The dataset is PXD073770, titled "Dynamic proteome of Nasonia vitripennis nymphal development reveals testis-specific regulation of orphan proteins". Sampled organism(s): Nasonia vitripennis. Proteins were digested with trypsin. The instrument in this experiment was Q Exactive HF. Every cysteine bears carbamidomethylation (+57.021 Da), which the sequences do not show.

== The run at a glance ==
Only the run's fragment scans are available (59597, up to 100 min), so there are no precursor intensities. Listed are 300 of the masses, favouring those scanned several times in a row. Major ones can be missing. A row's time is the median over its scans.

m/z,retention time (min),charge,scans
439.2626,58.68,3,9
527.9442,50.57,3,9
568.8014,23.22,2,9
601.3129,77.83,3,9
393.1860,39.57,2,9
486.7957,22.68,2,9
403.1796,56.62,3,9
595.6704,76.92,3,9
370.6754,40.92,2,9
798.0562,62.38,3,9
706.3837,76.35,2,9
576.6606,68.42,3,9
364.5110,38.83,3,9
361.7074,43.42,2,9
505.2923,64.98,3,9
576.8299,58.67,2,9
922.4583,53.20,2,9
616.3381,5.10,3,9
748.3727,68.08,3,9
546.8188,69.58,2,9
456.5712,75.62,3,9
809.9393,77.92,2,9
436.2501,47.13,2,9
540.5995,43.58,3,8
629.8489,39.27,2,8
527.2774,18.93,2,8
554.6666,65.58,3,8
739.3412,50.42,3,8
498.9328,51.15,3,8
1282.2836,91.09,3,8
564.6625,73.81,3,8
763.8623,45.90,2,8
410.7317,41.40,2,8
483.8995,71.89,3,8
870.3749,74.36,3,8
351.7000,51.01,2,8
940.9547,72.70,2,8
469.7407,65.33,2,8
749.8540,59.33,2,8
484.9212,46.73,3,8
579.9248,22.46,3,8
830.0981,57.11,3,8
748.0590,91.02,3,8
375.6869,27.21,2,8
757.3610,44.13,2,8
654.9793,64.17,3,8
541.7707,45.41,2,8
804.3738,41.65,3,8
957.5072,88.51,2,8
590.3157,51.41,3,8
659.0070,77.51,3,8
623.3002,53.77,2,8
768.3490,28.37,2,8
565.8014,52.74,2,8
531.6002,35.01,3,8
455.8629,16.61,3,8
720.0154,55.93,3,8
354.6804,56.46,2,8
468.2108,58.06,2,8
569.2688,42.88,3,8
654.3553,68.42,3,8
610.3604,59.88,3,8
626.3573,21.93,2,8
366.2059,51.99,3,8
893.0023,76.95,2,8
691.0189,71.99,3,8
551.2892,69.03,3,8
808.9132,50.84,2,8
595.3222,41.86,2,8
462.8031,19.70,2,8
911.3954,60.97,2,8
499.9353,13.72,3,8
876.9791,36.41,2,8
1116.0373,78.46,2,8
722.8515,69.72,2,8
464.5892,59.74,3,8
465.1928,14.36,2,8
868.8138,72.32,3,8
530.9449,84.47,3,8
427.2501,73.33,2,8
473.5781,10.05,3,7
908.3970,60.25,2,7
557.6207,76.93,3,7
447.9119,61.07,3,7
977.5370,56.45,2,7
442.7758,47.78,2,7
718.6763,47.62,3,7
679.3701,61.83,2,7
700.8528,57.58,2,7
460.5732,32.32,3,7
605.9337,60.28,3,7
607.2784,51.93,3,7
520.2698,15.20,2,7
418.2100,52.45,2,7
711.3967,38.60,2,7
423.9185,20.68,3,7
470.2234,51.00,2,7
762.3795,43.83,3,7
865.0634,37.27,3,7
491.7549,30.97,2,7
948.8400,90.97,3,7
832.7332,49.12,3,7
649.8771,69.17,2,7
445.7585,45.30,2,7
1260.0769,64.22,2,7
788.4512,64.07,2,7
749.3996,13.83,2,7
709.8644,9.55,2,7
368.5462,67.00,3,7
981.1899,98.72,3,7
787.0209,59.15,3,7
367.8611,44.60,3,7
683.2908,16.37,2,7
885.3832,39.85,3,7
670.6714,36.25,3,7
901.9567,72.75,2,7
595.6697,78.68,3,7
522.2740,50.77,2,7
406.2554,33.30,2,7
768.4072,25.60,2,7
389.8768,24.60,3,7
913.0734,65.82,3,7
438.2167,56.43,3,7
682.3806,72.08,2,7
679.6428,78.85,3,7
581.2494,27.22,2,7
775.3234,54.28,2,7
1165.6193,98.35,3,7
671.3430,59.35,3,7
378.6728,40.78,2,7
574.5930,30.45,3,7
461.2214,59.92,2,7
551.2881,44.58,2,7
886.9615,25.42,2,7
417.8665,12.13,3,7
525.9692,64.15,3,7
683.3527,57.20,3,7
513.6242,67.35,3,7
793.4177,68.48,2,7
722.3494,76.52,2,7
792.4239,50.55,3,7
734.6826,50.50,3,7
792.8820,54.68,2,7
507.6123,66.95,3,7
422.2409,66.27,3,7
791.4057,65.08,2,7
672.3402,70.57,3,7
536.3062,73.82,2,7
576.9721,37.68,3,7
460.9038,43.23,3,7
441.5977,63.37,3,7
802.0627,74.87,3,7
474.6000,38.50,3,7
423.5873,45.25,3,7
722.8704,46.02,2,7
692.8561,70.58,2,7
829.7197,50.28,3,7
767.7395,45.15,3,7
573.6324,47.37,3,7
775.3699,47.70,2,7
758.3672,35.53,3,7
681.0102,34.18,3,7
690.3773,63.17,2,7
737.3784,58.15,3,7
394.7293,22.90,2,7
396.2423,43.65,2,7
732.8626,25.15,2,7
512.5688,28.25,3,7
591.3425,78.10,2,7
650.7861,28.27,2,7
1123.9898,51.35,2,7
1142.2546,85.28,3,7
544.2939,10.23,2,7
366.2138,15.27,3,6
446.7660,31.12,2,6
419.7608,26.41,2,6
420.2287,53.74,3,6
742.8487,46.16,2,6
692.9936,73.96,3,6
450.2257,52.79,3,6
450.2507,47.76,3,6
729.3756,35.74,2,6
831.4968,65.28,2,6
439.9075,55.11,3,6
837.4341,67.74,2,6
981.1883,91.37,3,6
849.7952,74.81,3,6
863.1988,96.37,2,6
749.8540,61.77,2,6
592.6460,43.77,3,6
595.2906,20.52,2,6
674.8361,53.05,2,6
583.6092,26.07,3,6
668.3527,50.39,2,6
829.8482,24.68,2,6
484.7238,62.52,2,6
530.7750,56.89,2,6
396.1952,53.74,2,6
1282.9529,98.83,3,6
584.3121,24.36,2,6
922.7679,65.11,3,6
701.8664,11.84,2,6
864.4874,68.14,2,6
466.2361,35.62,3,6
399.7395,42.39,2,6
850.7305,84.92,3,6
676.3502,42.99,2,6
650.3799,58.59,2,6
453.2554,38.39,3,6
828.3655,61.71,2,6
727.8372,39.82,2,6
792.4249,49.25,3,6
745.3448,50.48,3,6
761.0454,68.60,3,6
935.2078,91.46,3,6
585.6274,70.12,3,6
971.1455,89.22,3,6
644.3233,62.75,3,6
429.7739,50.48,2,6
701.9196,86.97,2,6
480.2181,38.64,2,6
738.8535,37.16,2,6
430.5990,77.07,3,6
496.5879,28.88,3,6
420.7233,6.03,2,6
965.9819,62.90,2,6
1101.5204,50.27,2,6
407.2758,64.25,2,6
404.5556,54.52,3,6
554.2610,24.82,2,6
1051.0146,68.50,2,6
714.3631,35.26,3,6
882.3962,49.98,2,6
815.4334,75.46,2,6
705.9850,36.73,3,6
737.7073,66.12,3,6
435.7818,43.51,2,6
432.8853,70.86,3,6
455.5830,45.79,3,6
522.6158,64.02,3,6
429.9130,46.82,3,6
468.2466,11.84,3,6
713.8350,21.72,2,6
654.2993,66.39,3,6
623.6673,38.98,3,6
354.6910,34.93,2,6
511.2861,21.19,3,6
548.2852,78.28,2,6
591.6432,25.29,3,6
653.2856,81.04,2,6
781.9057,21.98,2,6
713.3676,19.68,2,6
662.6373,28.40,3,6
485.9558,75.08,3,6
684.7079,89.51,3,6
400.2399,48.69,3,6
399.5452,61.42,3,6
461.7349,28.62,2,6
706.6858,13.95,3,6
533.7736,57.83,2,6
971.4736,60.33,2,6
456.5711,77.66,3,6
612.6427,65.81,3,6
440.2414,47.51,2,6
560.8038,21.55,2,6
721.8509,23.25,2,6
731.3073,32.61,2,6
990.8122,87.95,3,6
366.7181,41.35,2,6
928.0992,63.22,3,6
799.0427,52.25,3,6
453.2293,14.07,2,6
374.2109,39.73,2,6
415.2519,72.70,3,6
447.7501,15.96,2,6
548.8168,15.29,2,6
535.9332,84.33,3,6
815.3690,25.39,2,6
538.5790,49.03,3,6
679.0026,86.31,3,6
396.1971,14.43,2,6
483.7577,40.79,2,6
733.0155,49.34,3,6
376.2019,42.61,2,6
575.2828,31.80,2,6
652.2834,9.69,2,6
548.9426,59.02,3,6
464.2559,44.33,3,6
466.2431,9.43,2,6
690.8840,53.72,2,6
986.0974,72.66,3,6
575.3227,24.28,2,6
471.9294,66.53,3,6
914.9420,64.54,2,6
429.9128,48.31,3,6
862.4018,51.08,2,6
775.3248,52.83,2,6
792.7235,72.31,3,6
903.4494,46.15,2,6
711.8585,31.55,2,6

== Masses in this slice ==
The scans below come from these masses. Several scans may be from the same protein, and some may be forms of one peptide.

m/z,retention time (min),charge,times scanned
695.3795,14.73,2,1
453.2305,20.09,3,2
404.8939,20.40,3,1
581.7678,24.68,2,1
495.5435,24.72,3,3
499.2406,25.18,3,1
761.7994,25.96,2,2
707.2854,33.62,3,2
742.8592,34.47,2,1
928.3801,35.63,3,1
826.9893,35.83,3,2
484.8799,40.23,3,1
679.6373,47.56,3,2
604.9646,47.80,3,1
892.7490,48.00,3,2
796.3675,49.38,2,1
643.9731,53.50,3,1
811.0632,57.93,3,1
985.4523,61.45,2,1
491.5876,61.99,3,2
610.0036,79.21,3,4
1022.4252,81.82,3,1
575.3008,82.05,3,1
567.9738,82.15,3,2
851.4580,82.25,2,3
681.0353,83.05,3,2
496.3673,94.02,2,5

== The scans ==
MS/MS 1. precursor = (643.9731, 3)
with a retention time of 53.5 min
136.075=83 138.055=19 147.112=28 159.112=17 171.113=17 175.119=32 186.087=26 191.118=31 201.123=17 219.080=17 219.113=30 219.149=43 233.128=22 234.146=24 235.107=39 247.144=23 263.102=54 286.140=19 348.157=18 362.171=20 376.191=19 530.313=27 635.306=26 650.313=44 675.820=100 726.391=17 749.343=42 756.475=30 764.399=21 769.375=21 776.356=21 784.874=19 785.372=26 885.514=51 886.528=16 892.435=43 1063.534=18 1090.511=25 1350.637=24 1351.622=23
Identified fragments: 147.112 -> y1+; 234.146 -> y2+; 776.356 -> y6+; 1090.511 -> y9+; 1350.637 -> y11+; 675.820 -> y11++; 749.343 -> y12++; 784.874 -> y13++; 263.102 -> b2+; 362.171 -> b3+; 235.107 -> a2+; 171.113 -> int VA; 191.118 -> int AF-CO; 219.113 -> int AF; 286.140 -> int DVA; 136.075 -> immonium Y; 785.372 -> y13++ 13C
Candidate sequences:
1. FDVAFPYGEKHEEFSK, probability 0.99

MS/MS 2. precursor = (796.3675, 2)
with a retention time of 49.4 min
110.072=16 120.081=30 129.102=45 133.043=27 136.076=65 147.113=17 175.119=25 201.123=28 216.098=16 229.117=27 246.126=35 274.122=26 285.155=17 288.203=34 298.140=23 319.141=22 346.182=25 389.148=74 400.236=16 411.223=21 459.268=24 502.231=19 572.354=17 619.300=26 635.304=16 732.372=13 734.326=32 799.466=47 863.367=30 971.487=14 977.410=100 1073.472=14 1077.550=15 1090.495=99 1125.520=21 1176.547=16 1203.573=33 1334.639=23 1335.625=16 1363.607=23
Identified fragments: 175.119 -> y1+; 346.182 -> y3+; 459.268 -> y4+; 619.300 -> y5+; 734.326 -> y6+; 863.367 -> y7+; 977.410 -> y8+; 1090.495 -> y9+; 1203.573 -> y10+; 1363.607 -> y11+; 229.117 -> b2+; 389.148 -> b3+; 502.231 -> b4+; 1073.472 -> y9-NH3+; 201.123 -> a2+; 246.126 -> int CI-CO; 274.122 -> int CI; 285.155 -> int IGN; 133.043 -> immonium C(cam)
Candidate sequences:
1. VECIINEDCIGNR, probability 0.99

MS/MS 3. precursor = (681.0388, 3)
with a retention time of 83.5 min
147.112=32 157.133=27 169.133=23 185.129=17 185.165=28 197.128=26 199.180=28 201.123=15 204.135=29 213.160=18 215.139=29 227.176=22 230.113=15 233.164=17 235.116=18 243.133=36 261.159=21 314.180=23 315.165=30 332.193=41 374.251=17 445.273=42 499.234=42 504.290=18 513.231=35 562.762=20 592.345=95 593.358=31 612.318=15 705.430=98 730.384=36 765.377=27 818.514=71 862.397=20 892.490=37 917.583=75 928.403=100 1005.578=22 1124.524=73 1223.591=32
Identified fragments: 147.112 -> y1+; 204.135 -> y2+; 332.193 -> y3+; 445.273 -> y4+; 592.345 -> y5+; 705.430 -> y6+; 818.514 -> y7+; 917.583 -> y8+; 928.403 -> b8+; 513.231 -> b9++; 1124.524 -> b10+; 562.762 -> b10++; 1223.591 -> b11+; 314.180 -> y3-H2O+; 315.165 -> y3-NH3+; 169.133 -> int PV-CO; 185.165 -> int VL-CO; 197.128 -> int PV; 199.180 -> int LL-CO; 213.160 -> int VL; 227.176 -> int LL; 233.164 -> int LF-CO; 261.159 -> int LF
Candidate sequences:
1. YGVSKDDYPVVLLFIQGK, probability 0.99

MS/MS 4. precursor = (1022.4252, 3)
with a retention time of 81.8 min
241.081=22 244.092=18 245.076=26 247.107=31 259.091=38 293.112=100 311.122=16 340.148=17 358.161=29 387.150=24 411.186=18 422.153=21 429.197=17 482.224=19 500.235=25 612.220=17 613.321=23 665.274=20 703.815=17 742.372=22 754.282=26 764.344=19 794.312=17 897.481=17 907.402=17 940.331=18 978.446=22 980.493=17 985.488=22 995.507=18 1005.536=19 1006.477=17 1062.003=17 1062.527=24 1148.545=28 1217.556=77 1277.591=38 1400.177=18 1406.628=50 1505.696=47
Identified fragments: 311.122 -> y2+; 754.282 -> y7+; 245.076 -> b2+; 358.161 -> b3+; 429.197 -> b4+; 500.235 -> b5+; 613.321 -> b6+; 742.372 -> b7+; 985.488 -> b9+; 1148.545 -> b10+; 1277.591 -> b11+; 1406.628 -> b12+; 703.815 -> b12++; 1505.696 -> b13+; 293.112 -> y2-H2O+; 422.153 -> y3-H2O+; 340.148 -> b3-H2O+; 411.186 -> b4-H2O+; 482.224 -> b5-H2O+; 241.081 -> int EE-H2O; 244.092 -> int GEG; 259.091 -> int EE; 387.150 -> int EGAE
Candidate sequences:
1. EDLAALEKDYEEVGMDSTEGEGEGAEEY, probability 0.90

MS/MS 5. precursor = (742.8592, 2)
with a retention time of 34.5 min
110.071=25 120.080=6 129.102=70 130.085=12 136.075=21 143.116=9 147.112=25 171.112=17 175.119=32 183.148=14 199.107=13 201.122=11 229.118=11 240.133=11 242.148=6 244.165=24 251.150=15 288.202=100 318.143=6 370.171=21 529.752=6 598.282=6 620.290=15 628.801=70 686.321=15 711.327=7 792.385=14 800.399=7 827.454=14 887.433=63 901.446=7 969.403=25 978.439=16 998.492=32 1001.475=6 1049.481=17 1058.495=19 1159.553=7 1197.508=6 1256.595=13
Identified fragments: 175.119 -> y1+; 288.202 -> y2+; 887.433 -> y7+; 1001.475 -> y8+; 1058.495 -> y9+; 529.752 -> y9++; 1159.553 -> y10+; 1256.595 -> y11+; 628.801 -> y11++; 686.321 -> y12++; 229.118 -> b2+; 598.282 -> b6+; 1197.508 -> b11+; 620.290 -> y11-NH3++; 201.122 -> a2+; 171.112 -> int PT-CO; 199.107 -> int PT; 370.171 -> int PTGN; 110.071 -> immonium H; 136.075 -> immonium Y
Candidate sequences:
1. IDPTGNPSHYDIR, probability 0.99

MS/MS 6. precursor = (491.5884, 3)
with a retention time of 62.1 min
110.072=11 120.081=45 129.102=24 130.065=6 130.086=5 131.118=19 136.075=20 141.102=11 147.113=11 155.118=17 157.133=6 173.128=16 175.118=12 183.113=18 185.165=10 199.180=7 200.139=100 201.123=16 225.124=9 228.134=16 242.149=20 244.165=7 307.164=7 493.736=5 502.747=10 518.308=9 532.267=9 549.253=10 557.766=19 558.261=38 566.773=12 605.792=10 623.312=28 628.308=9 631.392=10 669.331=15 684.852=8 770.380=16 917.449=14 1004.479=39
Identified fragments: 532.267 -> y4+; 669.331 -> y5+; 770.380 -> y6+; 917.449 -> y7+; 1004.479 -> y8+; 502.747 -> y8++; 566.773 -> y9++; 623.312 -> y10++; 228.134 -> b2+; 493.736 -> y8-H2O++; 557.766 -> y9-H2O++; 558.261 -> y9-NH3++; 200.139 -> a2+; 242.149 -> int LQ; 110.072 -> immonium H; 120.081 -> immonium F
Candidate sequences:
1. NILQSFTHRDEL, probability 0.99

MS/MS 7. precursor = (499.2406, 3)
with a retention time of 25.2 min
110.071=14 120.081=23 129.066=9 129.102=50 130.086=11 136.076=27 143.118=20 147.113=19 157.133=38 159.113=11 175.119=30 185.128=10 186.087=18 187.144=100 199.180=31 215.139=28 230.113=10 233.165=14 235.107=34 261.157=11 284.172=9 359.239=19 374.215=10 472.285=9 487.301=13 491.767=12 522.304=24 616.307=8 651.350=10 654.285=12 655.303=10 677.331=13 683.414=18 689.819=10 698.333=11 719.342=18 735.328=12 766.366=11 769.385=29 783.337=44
Identified fragments: 175.119 -> y1+; 374.215 -> y3+; 487.301 -> y4+; 616.307 -> y11++; 235.107 -> a2+; 120.081 -> immonium F
Candidate sequences:
1. DFGNKDNSELAQR picked at isotope +2, probability 0.80

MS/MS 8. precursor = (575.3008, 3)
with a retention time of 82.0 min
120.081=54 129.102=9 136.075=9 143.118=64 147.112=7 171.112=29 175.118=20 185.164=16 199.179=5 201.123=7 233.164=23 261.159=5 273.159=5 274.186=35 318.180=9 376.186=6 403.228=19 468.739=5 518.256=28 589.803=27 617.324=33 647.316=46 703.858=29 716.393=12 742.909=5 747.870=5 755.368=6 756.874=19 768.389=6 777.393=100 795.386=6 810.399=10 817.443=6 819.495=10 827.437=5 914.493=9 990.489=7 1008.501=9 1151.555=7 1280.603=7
Identified fragments: 175.118 -> y1+; 274.186 -> y2+; 403.228 -> y3+; 518.256 -> y4+; 617.324 -> y5+; 716.393 -> y6+; 817.443 -> y7+; 914.493 -> y8+; 647.316 -> y11++; 703.858 -> y12++; 777.393 -> y13++; 171.112 -> b2+; 318.180 -> b3+; 810.399 -> b7+; 1008.501 -> b9+; 768.389 -> y13-H2O++; 990.489 -> b9-H2O+; 143.118 -> a2+; 201.123 -> int TV; 233.164 -> int FI-CO; 261.159 -> int FI; 120.081 -> immonium F
Candidate sequences:
1. AVFIDLEPTVVDEVR with a sodium ion in place of a proton (+21.982 Da); the site is not settled, probability 0.90

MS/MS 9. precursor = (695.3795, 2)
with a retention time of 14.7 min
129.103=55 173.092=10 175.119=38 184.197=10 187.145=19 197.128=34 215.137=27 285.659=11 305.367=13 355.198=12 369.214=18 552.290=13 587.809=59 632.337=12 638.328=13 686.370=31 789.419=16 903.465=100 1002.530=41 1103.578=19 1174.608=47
Identified fragments: 175.119 -> y1+; 789.419 -> y6+; 903.465 -> y7+; 1002.530 -> y8+; 1103.578 -> y9+; 552.290 -> y9++; 1174.608 -> y10+; 587.809 -> y10++; 638.328 -> y11++; 215.137 -> b2+; 197.128 -> b2-H2O+; 369.214 -> b4-H2O+; 187.145 -> a2+; 686.370 -> precursor-NH3++; 173.092 -> int TA
Candidate sequences:
1. ITATVNTQEQKR picked at isotope +1, probability 0.99

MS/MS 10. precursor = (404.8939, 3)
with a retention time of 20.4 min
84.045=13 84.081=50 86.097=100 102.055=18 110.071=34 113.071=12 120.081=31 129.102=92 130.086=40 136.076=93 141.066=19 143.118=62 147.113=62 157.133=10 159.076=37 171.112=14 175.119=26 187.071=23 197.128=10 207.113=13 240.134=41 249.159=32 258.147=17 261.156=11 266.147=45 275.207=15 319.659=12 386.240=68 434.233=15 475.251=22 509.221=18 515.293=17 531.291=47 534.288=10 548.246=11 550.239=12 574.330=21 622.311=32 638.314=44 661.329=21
Identified fragments: nothing assigned
Candidate sequences: not identified

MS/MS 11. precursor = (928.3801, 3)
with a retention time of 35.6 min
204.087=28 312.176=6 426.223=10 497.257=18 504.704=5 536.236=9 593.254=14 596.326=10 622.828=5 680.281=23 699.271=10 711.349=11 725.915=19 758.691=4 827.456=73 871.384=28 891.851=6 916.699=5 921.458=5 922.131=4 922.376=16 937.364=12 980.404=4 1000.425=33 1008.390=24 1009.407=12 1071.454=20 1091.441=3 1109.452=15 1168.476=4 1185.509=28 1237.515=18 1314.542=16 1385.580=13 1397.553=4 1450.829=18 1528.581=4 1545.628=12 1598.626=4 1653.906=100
Identified fragments: 312.176 -> y2+; 426.223 -> y3+; 497.257 -> y4+; 596.326 -> y5+; 711.349 -> y6+; 871.384 -> y7+; 1000.425 -> y8+; 1071.454 -> y9+; 536.236 -> y9++; 1185.509 -> y10+; 1314.542 -> y11+; 1385.580 -> y12+; 1545.628 -> y13+; 593.254 -> b4+; 680.281 -> b5+; 937.364 -> b7+; 1008.390 -> b8+; 504.704 -> b8++; 1109.452 -> b9+; 1237.515 -> b10+; 1397.553 -> b11+; 699.271 -> b11++; 891.851 -> b15++; 1168.476 -> y10-NH3+; 1528.581 -> y13-NH3+; 1091.441 -> b9-H2O+; 980.404 -> a8+; 922.376 -> precursor-NH3+++
Candidate sequences:
1. FRCESPCATQCAENAECDVANHR picked at isotope +1, probability 0.99

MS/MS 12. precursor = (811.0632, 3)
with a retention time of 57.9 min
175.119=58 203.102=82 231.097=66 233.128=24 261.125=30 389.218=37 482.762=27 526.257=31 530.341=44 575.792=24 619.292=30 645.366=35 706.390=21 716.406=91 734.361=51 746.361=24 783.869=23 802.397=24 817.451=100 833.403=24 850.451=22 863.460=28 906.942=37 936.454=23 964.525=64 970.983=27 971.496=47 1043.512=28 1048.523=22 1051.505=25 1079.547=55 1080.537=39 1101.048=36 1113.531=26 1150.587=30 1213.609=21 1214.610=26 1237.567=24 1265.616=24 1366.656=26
Identified fragments: 175.119 -> y1+; 530.341 -> y4+; 645.366 -> y5+; 716.406 -> y6+; 817.451 -> y7+; 964.525 -> y8+; 482.762 -> y8++; 1079.547 -> y9+; 1150.587 -> y10+; 575.792 -> y10++; 1265.616 -> y11+; 1366.656 -> y12+; 783.869 -> y14++; 833.403 -> y15++; 906.942 -> y16++; 970.983 -> y17++; 1101.048 -> y19++; 734.361 -> y19+++; 231.097 -> b2+; 1043.512 -> y18-H2O++; 203.102 -> a2+; 233.128 -> int PY-CO; 261.125 -> int PY; 389.218 -> int PYK; 706.390 -> int PYKFVA
Candidate sequences:
1. TEPYKFVAETDADFTADNIKR, probability 0.99

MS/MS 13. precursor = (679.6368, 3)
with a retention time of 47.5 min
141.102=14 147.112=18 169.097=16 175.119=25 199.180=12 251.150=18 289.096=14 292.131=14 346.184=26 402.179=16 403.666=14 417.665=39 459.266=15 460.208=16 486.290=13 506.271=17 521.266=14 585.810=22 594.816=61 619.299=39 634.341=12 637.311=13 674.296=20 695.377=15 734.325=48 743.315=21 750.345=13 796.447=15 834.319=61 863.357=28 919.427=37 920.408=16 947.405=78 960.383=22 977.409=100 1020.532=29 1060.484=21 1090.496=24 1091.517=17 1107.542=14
Relative to scan 2, this peptide measures about 445.17 Da heavier. The peaks in common include that scan's y1+, y3+, y4+, y5+, y6+, y7+, y8+ and y9+. Shifted by that mass: scan 2's b2+ to 674.296 (b5+ here), b3+ to 834.319 (b6+ here), b4+ to 947.405 (b7+ here).
Identified fragments: 175.119 -> y1+; 346.184 -> y3+; 459.266 -> y4+; 619.299 -> y5+; 734.325 -> y6+; 863.357 -> y7+; 977.409 -> y8+; 1090.496 -> y9+; 674.296 -> b5+; 834.319 -> b6+; 417.665 -> b6++; 947.405 -> b7+; 1060.484 -> b8+; 960.383 -> y8-NH3+
Candidate sequences:
1. CERVECIINEDCIGNR, probability 0.99

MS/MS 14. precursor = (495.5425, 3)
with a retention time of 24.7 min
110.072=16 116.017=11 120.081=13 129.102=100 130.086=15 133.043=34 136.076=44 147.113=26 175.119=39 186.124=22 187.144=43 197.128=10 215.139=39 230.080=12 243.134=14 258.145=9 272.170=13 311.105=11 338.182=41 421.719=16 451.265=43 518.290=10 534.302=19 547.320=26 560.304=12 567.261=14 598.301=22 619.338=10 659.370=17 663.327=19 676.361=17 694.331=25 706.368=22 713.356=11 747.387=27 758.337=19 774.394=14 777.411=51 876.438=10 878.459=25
Identified fragments: 175.119 -> y1+; 338.182 -> y2+; 451.265 -> y3+; 598.301 -> y4+; 758.337 -> y5+; 186.124 -> b2+; 567.261 -> b5+; 534.302 -> y4-CH4SO+; 694.331 -> y5-CH4SO+; 133.043 -> immonium C(cam); 136.076 -> immonium Y
Candidate sequences:
1. GKYM[Oxidation]ACCM[Oxidation]LYR, probability 0.99

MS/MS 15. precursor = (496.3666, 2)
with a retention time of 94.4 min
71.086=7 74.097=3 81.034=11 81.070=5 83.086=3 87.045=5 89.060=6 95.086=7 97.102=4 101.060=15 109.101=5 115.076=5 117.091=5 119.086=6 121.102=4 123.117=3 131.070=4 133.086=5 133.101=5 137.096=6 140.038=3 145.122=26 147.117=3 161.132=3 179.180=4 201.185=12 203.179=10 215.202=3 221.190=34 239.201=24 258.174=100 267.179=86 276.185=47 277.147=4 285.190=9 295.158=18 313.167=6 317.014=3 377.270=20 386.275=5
Identified fragments: nothing assigned
Candidate sequences: no reliable match

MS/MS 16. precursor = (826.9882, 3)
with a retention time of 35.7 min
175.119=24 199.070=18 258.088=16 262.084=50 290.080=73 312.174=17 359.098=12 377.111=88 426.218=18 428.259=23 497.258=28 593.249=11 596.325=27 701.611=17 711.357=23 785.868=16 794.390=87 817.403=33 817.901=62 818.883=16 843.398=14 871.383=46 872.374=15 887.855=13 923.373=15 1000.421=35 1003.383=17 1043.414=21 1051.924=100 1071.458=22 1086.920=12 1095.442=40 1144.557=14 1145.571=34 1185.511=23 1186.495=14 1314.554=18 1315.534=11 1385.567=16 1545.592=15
Identified fragments: 175.119 -> y1+; 312.174 -> y2+; 426.218 -> y3+; 497.258 -> y4+; 596.325 -> y5+; 711.357 -> y6+; 871.383 -> y7+; 1000.421 -> y8+; 1071.458 -> y9+; 1185.511 -> y10+; 593.249 -> y10++; 1314.554 -> y11+; 1385.567 -> y12+; 1545.592 -> y13+; 887.855 -> y15++; 923.373 -> y16++; 1003.383 -> y17++; 1051.924 -> y18++; 1095.442 -> y19++; 290.080 -> b2+; 377.111 -> b3+; 1043.414 -> y18-NH3++; 1086.920 -> y19-NH3++; 359.098 -> b3-H2O+; 262.084 -> a2+; 258.088 -> int PC
Candidate sequences:
1. CESPCATQCAENAECDVANHR, probability 0.99

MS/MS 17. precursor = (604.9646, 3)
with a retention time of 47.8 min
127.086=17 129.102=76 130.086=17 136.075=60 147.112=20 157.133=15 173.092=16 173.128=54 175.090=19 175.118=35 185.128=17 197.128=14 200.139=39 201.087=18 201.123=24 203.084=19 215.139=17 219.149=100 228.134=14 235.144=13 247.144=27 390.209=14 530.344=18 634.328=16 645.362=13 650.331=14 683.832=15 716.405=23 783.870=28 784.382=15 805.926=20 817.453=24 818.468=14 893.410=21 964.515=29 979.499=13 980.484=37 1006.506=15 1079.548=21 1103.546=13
Compared with scan 12, the neutral mass is about 618.30 Da lighter. Recurring here: scan 12's y1+, y4+, y5+, y6+, y7+, y8+, y9+ and y14++.
Identified fragments: 175.118 -> y1+; 530.344 -> y4+; 645.362 -> y5+; 716.405 -> y6+; 817.453 -> y7+; 964.515 -> y8+; 1079.548 -> y9+; 683.832 -> y12++; 783.870 -> y14++; 247.144 -> b2+; 200.139 -> y3-NH3++; 219.149 -> a2+
Candidate sequences:
1. FVAETDADFTADNIKR, probability 0.99

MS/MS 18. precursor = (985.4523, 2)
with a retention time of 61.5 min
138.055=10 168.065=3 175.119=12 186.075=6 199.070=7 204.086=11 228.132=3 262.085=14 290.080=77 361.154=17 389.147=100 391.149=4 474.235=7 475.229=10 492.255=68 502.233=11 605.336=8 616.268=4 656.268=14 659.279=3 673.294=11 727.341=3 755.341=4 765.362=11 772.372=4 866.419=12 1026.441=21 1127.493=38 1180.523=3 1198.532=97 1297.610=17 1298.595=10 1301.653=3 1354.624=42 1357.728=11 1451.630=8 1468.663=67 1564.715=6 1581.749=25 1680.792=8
Identified fragments: 175.119 -> y1+; 492.255 -> y4+; 605.336 -> y5+; 765.362 -> y6+; 866.419 -> y7+; 1026.441 -> y8+; 1127.493 -> y9+; 1198.532 -> y10+; 1297.610 -> y11+; 1354.624 -> y12+; 1468.663 -> y13+; 1581.749 -> y14+; 1680.792 -> y15+; 290.080 -> b2+; 389.147 -> b3+; 502.233 -> b4+; 616.268 -> b5+; 673.294 -> b6+; 772.372 -> b7+; 475.229 -> y4-NH3+; 1180.523 -> y10-H2O+; 1451.630 -> y13-NH3+; 1564.715 -> y14-NH3+; 656.268 -> b6-NH3+; 755.341 -> b7-NH3+; 262.085 -> a2+; 361.154 -> a3+; 474.235 -> a4+; 228.132 -> int IN
Candidate sequences:
1. CEVINGVATCTCLPGYR, probability 0.99

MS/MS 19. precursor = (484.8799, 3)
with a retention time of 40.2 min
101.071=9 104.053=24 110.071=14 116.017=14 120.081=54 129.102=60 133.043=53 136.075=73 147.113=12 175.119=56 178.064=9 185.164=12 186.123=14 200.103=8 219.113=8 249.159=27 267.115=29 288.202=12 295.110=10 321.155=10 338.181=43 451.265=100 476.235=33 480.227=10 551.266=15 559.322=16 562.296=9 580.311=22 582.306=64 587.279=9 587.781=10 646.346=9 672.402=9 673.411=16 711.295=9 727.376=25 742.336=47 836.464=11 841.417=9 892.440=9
Against scan 14, the neutral mass is about 31.99 Da lighter. Recurring here: scan 14's b2+, y1+, y2+ and y3+.
Identified fragments: 175.119 -> y1+; 338.181 -> y2+; 451.265 -> y3+; 582.306 -> y4+; 742.336 -> y5+; 186.123 -> b2+; 480.227 -> b4+; 551.266 -> b5+; 711.295 -> b6+; 321.155 -> y2-NH3+; 267.115 -> int YM-CO; 295.110 -> int YM; 104.053 -> immonium M; 133.043 -> immonium C(cam); 136.075 -> immonium Y
Candidate sequences:
1. GKYMACCMLYR, probability 0.99

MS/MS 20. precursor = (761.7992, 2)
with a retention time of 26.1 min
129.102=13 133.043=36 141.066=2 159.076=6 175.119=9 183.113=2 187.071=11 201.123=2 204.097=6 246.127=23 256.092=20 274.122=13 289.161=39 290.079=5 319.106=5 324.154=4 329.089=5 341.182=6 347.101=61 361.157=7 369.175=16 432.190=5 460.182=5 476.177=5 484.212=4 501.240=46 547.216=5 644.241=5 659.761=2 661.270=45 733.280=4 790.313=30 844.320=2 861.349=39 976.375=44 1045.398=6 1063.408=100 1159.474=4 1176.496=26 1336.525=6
Identified fragments: 175.119 -> y1+; 289.161 -> y2+; 501.240 -> y4+; 661.270 -> y5+; 790.313 -> y6+; 861.349 -> y7+; 976.375 -> y8+; 1063.408 -> y9+; 1176.496 -> y10+; 1336.525 -> y11+; 187.071 -> b2+; 347.101 -> b3+; 460.182 -> b4+; 547.216 -> b5+; 733.280 -> b7+; 484.212 -> y4-NH3+; 1045.398 -> y9-H2O+; 1159.474 -> y10-NH3+; 659.761 -> y11-H2O++; 329.089 -> b3-H2O+; 159.076 -> a2+; 319.106 -> a3+; 432.190 -> a4+; 183.113 -> int LS-H2O; 201.123 -> int LS; 246.127 -> int CL-CO; 274.122 -> int CL; 290.079 -> int EC; 476.177 -> int CLSD; 133.043 -> immonium C(cam)
Candidate sequences:
1. GECLSDAECPDNR, probability 0.99

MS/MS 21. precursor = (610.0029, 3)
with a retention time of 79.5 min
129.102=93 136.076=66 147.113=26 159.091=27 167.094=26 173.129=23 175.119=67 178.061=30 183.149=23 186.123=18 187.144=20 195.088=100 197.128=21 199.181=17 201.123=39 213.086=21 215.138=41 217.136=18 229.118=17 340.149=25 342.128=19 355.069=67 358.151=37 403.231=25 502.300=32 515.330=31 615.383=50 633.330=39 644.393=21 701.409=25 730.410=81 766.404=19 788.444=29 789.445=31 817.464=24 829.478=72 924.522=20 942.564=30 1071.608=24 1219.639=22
Identified fragments: 175.119 -> y1+; 403.231 -> y3+; 502.300 -> y4+; 615.383 -> y5+; 730.410 -> y6+; 829.478 -> y7+; 942.564 -> y8+; 1071.608 -> y9+; 817.464 -> y14++; 195.088 -> b2+; 358.151 -> b3+; 167.094 -> a2+; 186.123 -> int GK; 187.144 -> int TI-CO; 197.128 -> int TI-H2O; 201.123 -> int DL-CO; 215.138 -> int TI; 229.118 -> int DL; 136.076 -> immonium Y
Candidate sequences:
1. GHYTIGKEIVDLVLDR, probability 0.99

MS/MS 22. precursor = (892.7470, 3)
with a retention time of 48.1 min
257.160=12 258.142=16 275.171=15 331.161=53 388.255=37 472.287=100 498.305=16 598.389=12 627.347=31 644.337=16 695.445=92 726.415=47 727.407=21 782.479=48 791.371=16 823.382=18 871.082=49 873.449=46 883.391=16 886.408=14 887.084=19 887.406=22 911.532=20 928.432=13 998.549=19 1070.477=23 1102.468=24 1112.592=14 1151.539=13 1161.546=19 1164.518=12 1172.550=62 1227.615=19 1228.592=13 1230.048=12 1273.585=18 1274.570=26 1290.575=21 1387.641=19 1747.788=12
Identified fragments: 472.287 -> y4+; 644.337 -> y6+; 791.371 -> y7+; 928.432 -> y8+; 1747.788 -> b15+; 1102.468 -> b19++; 871.082 -> precursor-CH4SO+++; 886.408 -> precursor-H2O+++
Candidate sequences:
1. CTISEGRPVCSCLNLHM[Oxidation]GDPLSR picked at isotope +1, probability 0.60

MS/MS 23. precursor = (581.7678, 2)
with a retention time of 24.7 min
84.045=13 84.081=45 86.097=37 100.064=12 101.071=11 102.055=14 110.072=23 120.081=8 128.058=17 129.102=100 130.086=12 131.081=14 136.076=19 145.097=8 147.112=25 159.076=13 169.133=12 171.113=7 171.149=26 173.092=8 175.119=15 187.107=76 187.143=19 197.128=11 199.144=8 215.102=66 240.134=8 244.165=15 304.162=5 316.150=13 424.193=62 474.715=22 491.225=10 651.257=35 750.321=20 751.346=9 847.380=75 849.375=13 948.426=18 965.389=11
Identified fragments: 147.112 -> y1+; 244.165 -> y2+; 491.225 -> y4+; 651.257 -> y5+; 750.321 -> y6+; 847.380 -> y7+; 424.193 -> y7++; 948.426 -> y8+; 474.715 -> y8++; 215.102 -> b2+; 316.150 -> b3+; 129.102 -> y1-H2O+; 130.086 -> y1-NH3+; 187.107 -> a2+; 169.133 -> int PV-CO; 197.128 -> int PV; 84.081 -> immonium K-NH3
Candidate sequences:
1. DVTPVCSCPK, probability 0.99

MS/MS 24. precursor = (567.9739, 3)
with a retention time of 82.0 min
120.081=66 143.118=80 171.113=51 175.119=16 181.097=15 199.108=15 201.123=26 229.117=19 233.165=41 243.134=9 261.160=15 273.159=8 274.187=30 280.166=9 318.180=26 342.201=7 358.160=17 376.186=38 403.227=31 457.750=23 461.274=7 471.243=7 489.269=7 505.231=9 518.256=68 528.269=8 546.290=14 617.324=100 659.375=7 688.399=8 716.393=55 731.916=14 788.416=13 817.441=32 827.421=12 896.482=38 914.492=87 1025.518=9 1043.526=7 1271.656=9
Relative to scan 8, this peptide measures about 21.98 Da lighter. Shared peaks include scan 8's y1+, y2+, y3+, y4+, y5+, y6+, y7+ and y8+. Shifted by that mass: that scan's b7+ to 788.416.
Identified fragments: 175.119 -> y1+; 274.187 -> y2+; 403.227 -> y3+; 518.256 -> y4+; 617.324 -> y5+; 716.393 -> y6+; 817.441 -> y7+; 914.492 -> y8+; 457.750 -> y8++; 1043.526 -> y9+; 1271.656 -> y11+; 171.113 -> b2+; 318.180 -> b3+; 546.290 -> b5+; 659.375 -> b6+; 788.416 -> b7+; 896.482 -> y8-H2O+; 1025.518 -> y9-H2O+; 143.118 -> a2+; 181.097 -> int PT-H2O; 199.108 -> int PT; 201.123 -> int TV; 229.117 -> int ID; 233.165 -> int FI-CO; 243.134 -> int LE; 261.160 -> int FI; 342.201 -> int IDL; 358.160 -> int DLE; 376.186 -> int FID; 471.243 -> int IDLE; 489.269 -> int FIDL; 120.081 -> immonium F
Candidate sequences:
1. AVFIDLEPTVVDEVR, probability 0.99

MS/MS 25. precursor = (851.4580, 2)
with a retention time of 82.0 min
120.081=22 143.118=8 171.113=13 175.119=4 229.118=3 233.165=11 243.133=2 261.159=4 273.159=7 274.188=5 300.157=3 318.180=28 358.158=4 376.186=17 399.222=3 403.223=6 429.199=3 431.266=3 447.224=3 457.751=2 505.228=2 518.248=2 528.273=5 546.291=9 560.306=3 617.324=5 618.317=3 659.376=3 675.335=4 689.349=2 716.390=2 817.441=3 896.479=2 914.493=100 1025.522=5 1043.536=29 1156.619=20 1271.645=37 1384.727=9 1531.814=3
The same neutral mass as scan 24, at another charge and at about the same time. Shared peaks include that scan's y2+, y5+, y6+, y7+, y8+, y8++, y9+ and y11+.
Identified fragments: 175.119 -> y1+; 274.188 -> y2+; 617.324 -> y5+; 716.390 -> y6+; 817.441 -> y7+; 914.493 -> y8+; 457.751 -> y8++; 1043.536 -> y9+; 1156.619 -> y10+; 1271.645 -> y11+; 1384.727 -> y12+; 171.113 -> b2+; 318.180 -> b3+; 431.266 -> b4+; 546.291 -> b5+; 659.376 -> b6+; 896.479 -> y8-H2O+; 1025.522 -> y9-H2O+; 143.118 -> a2+; 229.118 -> int ID; 233.165 -> int FI-CO; 243.133 -> int LE; 261.159 -> int FI; 358.158 -> int DLE; 376.186 -> int FID; 120.081 -> immonium F
Candidate sequences:
1. AVFIDLEPTVVDEVR, probability 0.99

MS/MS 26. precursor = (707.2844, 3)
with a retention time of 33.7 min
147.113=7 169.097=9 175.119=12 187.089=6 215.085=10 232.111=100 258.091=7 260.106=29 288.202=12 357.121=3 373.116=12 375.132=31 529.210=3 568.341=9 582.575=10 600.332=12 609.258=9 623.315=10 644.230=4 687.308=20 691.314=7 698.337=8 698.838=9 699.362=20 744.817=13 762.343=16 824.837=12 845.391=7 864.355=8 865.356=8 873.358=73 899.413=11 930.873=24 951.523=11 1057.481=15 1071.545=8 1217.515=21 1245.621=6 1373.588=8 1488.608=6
Identified fragments: 175.119 -> y1+; 288.202 -> y2+; 691.314 -> y5+; 762.343 -> y6+; 899.413 -> y7+; 1057.481 -> y9+; 1217.515 -> y10+; 609.258 -> y10++; 1373.588 -> y12+; 687.308 -> y12++; 1488.608 -> y13+; 744.817 -> y13++; 824.837 -> y14++; 873.358 -> y15++; 582.575 -> y15+++; 930.873 -> y16++; 260.106 -> b2+; 375.132 -> b3+; 864.355 -> y15-H2O++; 357.121 -> b3-H2O+; 232.111 -> a2+; 258.091 -> int PC; 373.116 -> int DPC; 529.210 -> int PCDGV
Candidate sequences:
1. CVDPCDGVCGTHANCELR, probability 0.99

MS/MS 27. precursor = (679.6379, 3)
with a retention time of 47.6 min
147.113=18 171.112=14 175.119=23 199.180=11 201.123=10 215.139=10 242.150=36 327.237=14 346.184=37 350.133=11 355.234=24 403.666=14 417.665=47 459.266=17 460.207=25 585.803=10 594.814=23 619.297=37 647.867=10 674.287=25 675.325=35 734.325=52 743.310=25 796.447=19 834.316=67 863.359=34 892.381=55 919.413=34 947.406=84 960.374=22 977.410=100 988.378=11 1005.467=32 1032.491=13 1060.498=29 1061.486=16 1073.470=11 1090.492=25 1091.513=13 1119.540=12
The same precursor as scan 13 and at about the same time. Recurring here: that scan's y1+, y3+, y4+, y5+, y6+, y7+, y8+ and y9+.
Identified fragments: 175.119 -> y1+; 346.184 -> y3+; 459.266 -> y4+; 619.297 -> y5+; 734.325 -> y6+; 863.359 -> y7+; 977.410 -> y8+; 1090.492 -> y9+; 674.287 -> b5+; 834.316 -> b6+; 417.665 -> b6++; 947.406 -> b7+; 1060.498 -> b8+; 960.374 -> y8-NH3+; 1073.470 -> y9-NH3+; 919.413 -> a7+; 1032.491 -> a8+; 171.112 -> int IG
Candidate sequences:
1. CERVECIINEDCIGNR, probability 0.99

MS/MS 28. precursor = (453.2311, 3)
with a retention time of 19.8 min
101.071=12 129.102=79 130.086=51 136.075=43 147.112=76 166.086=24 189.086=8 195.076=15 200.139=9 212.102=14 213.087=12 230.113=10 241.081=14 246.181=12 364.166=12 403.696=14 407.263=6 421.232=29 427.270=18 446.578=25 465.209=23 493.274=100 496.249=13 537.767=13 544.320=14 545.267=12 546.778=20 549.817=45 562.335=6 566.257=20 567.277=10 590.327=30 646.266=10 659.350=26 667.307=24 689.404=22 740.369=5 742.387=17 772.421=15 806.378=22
Identified fragments: nothing assigned
Candidate sequences: no peptide assigned

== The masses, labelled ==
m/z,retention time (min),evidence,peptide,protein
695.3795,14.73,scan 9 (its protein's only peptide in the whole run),ITATVNTQEQKR picked at isotope +1,mitogen-activated protein kinase kinase (A0A7M7QY60) (rests on one peptide)
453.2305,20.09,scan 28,unknown,-
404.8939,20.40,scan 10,unknown,-
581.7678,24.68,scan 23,DVTPVCSCPK,EGF-like domain-containing protein (A0A7M7H6K5)
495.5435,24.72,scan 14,GKYM[Oxidation]ACCM[Oxidation]LYR,Tubulin alpha chain (A0A7M7G8B7)
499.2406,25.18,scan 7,DFGNKDNSELAQR picked at isotope +2 (uncertain),"Endoplasmic reticulum resident protein 29 (A0A7M7IQS2), if the peptide is right"
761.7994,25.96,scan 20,GECLSDAECPDNR,EGF-like domain-containing protein (A0A7M7H6K5)
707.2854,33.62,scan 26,CVDPCDGVCGTHANCELR,EGF-like domain-containing protein (A0A7M7H6K5)
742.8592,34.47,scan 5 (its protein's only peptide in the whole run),IDPTGNPSHYDIR,mitogen-activated protein kinase kinase (A0A7M7QY60) (rests on one peptide)
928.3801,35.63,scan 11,FRCESPCATQCAENAECDVANHR picked at isotope +1,EGF-like domain-containing protein (A0A7M7H6K5)
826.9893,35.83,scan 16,CESPCATQCAENAECDVANHR,EGF-like domain-containing protein (A0A7M7H6K5)
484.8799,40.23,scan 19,GKYMACCMLYR,Tubulin alpha chain (A0A7M7G8B7)
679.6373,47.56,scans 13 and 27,CERVECIINEDCIGNR,EGF-like domain-containing protein (A0A7M7H6K5)
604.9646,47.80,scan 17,FVAETDADFTADNIKR,Endoplasmic reticulum resident protein 29 (A0A7M7IQS2)
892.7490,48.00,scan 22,CTISEGRPVCSCLNLHM[Oxidation]GDPLSR picked at isotope +1 (uncertain),"EGF-like domain-containing protein (A0A7M7H6K5), if the peptide is right"
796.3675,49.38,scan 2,VECIINEDCIGNR,EGF-like domain-containing protein (A0A7M7H6K5)
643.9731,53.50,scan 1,FDVAFPYGEKHEEFSK,Endoplasmic reticulum resident protein 29 (A0A7M7IQS2)
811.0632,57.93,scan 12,TEPYKFVAETDADFTADNIKR,Endoplasmic reticulum resident protein 29 (A0A7M7IQS2)
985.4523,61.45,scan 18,CEVINGVATCTCLPGYR,EGF-like domain-containing protein (A0A7M7H6K5)
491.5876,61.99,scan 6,NILQSFTHRDEL,Endoplasmic reticulum resident protein 29 (A0A7M7IQS2)
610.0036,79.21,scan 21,GHYTIGKEIVDLVLDR,Tubulin alpha chain (A0A7M7G8B7)
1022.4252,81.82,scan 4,EDLAALEKDYEEVGMDSTEGEGEGAEEY,Tubulin alpha chain (A0A7M7G8B7)
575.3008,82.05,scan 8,AVFIDLEPTVVDEVR + a sodium ion in place of a proton (+21.982 Da) (site open),Tubulin alpha chain (A0A7M7G8B7)
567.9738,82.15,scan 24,AVFIDLEPTVVDEVR,Tubulin alpha chain (A0A7M7G8B7)
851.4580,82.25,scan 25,AVFIDLEPTVVDEVR,Tubulin alpha chain (A0A7M7G8B7)
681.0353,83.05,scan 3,YGVSKDDYPVVLLFIQGK,Endoplasmic reticulum resident protein 29 (A0A7M7IQS2)
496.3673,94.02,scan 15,unknown,-

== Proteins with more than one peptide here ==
- Scans 1, 3, 6, 12 and 17: 5 peptides of Endoplasmic reticulum resident protein 29 (A0A7M7IQS2). These scans cover residues 53-68, 101-139 and 241-252 of its 252 residues. Scan 7 may belong here too.
- Scans 2, 11, 13, 16, 18, 20, 23, 26 and 27: 8 peptides of EGF-like domain-containing protein (A0A7M7H6K5). These scans cover residues 70-85, 149-165, 192-214, 253-280 and 341-353 of its 416 residues. Scan 22 may belong here too.
- Scans 4, 8, 14, 19, 21, 24 and 25: 4 peptides of Tubulin alpha chain (100123147, A0A7M7G8B7). These scans cover residues 65-79, 106-121, 310-320 and 423-450 of its 450 residues.
- Scans 5 and 9: 2 peptides of mitogen-activated protein kinase kinase (100120952, A0A7M7QY60). These scans cover residues 81-92 and 222-234 of its 338 residues.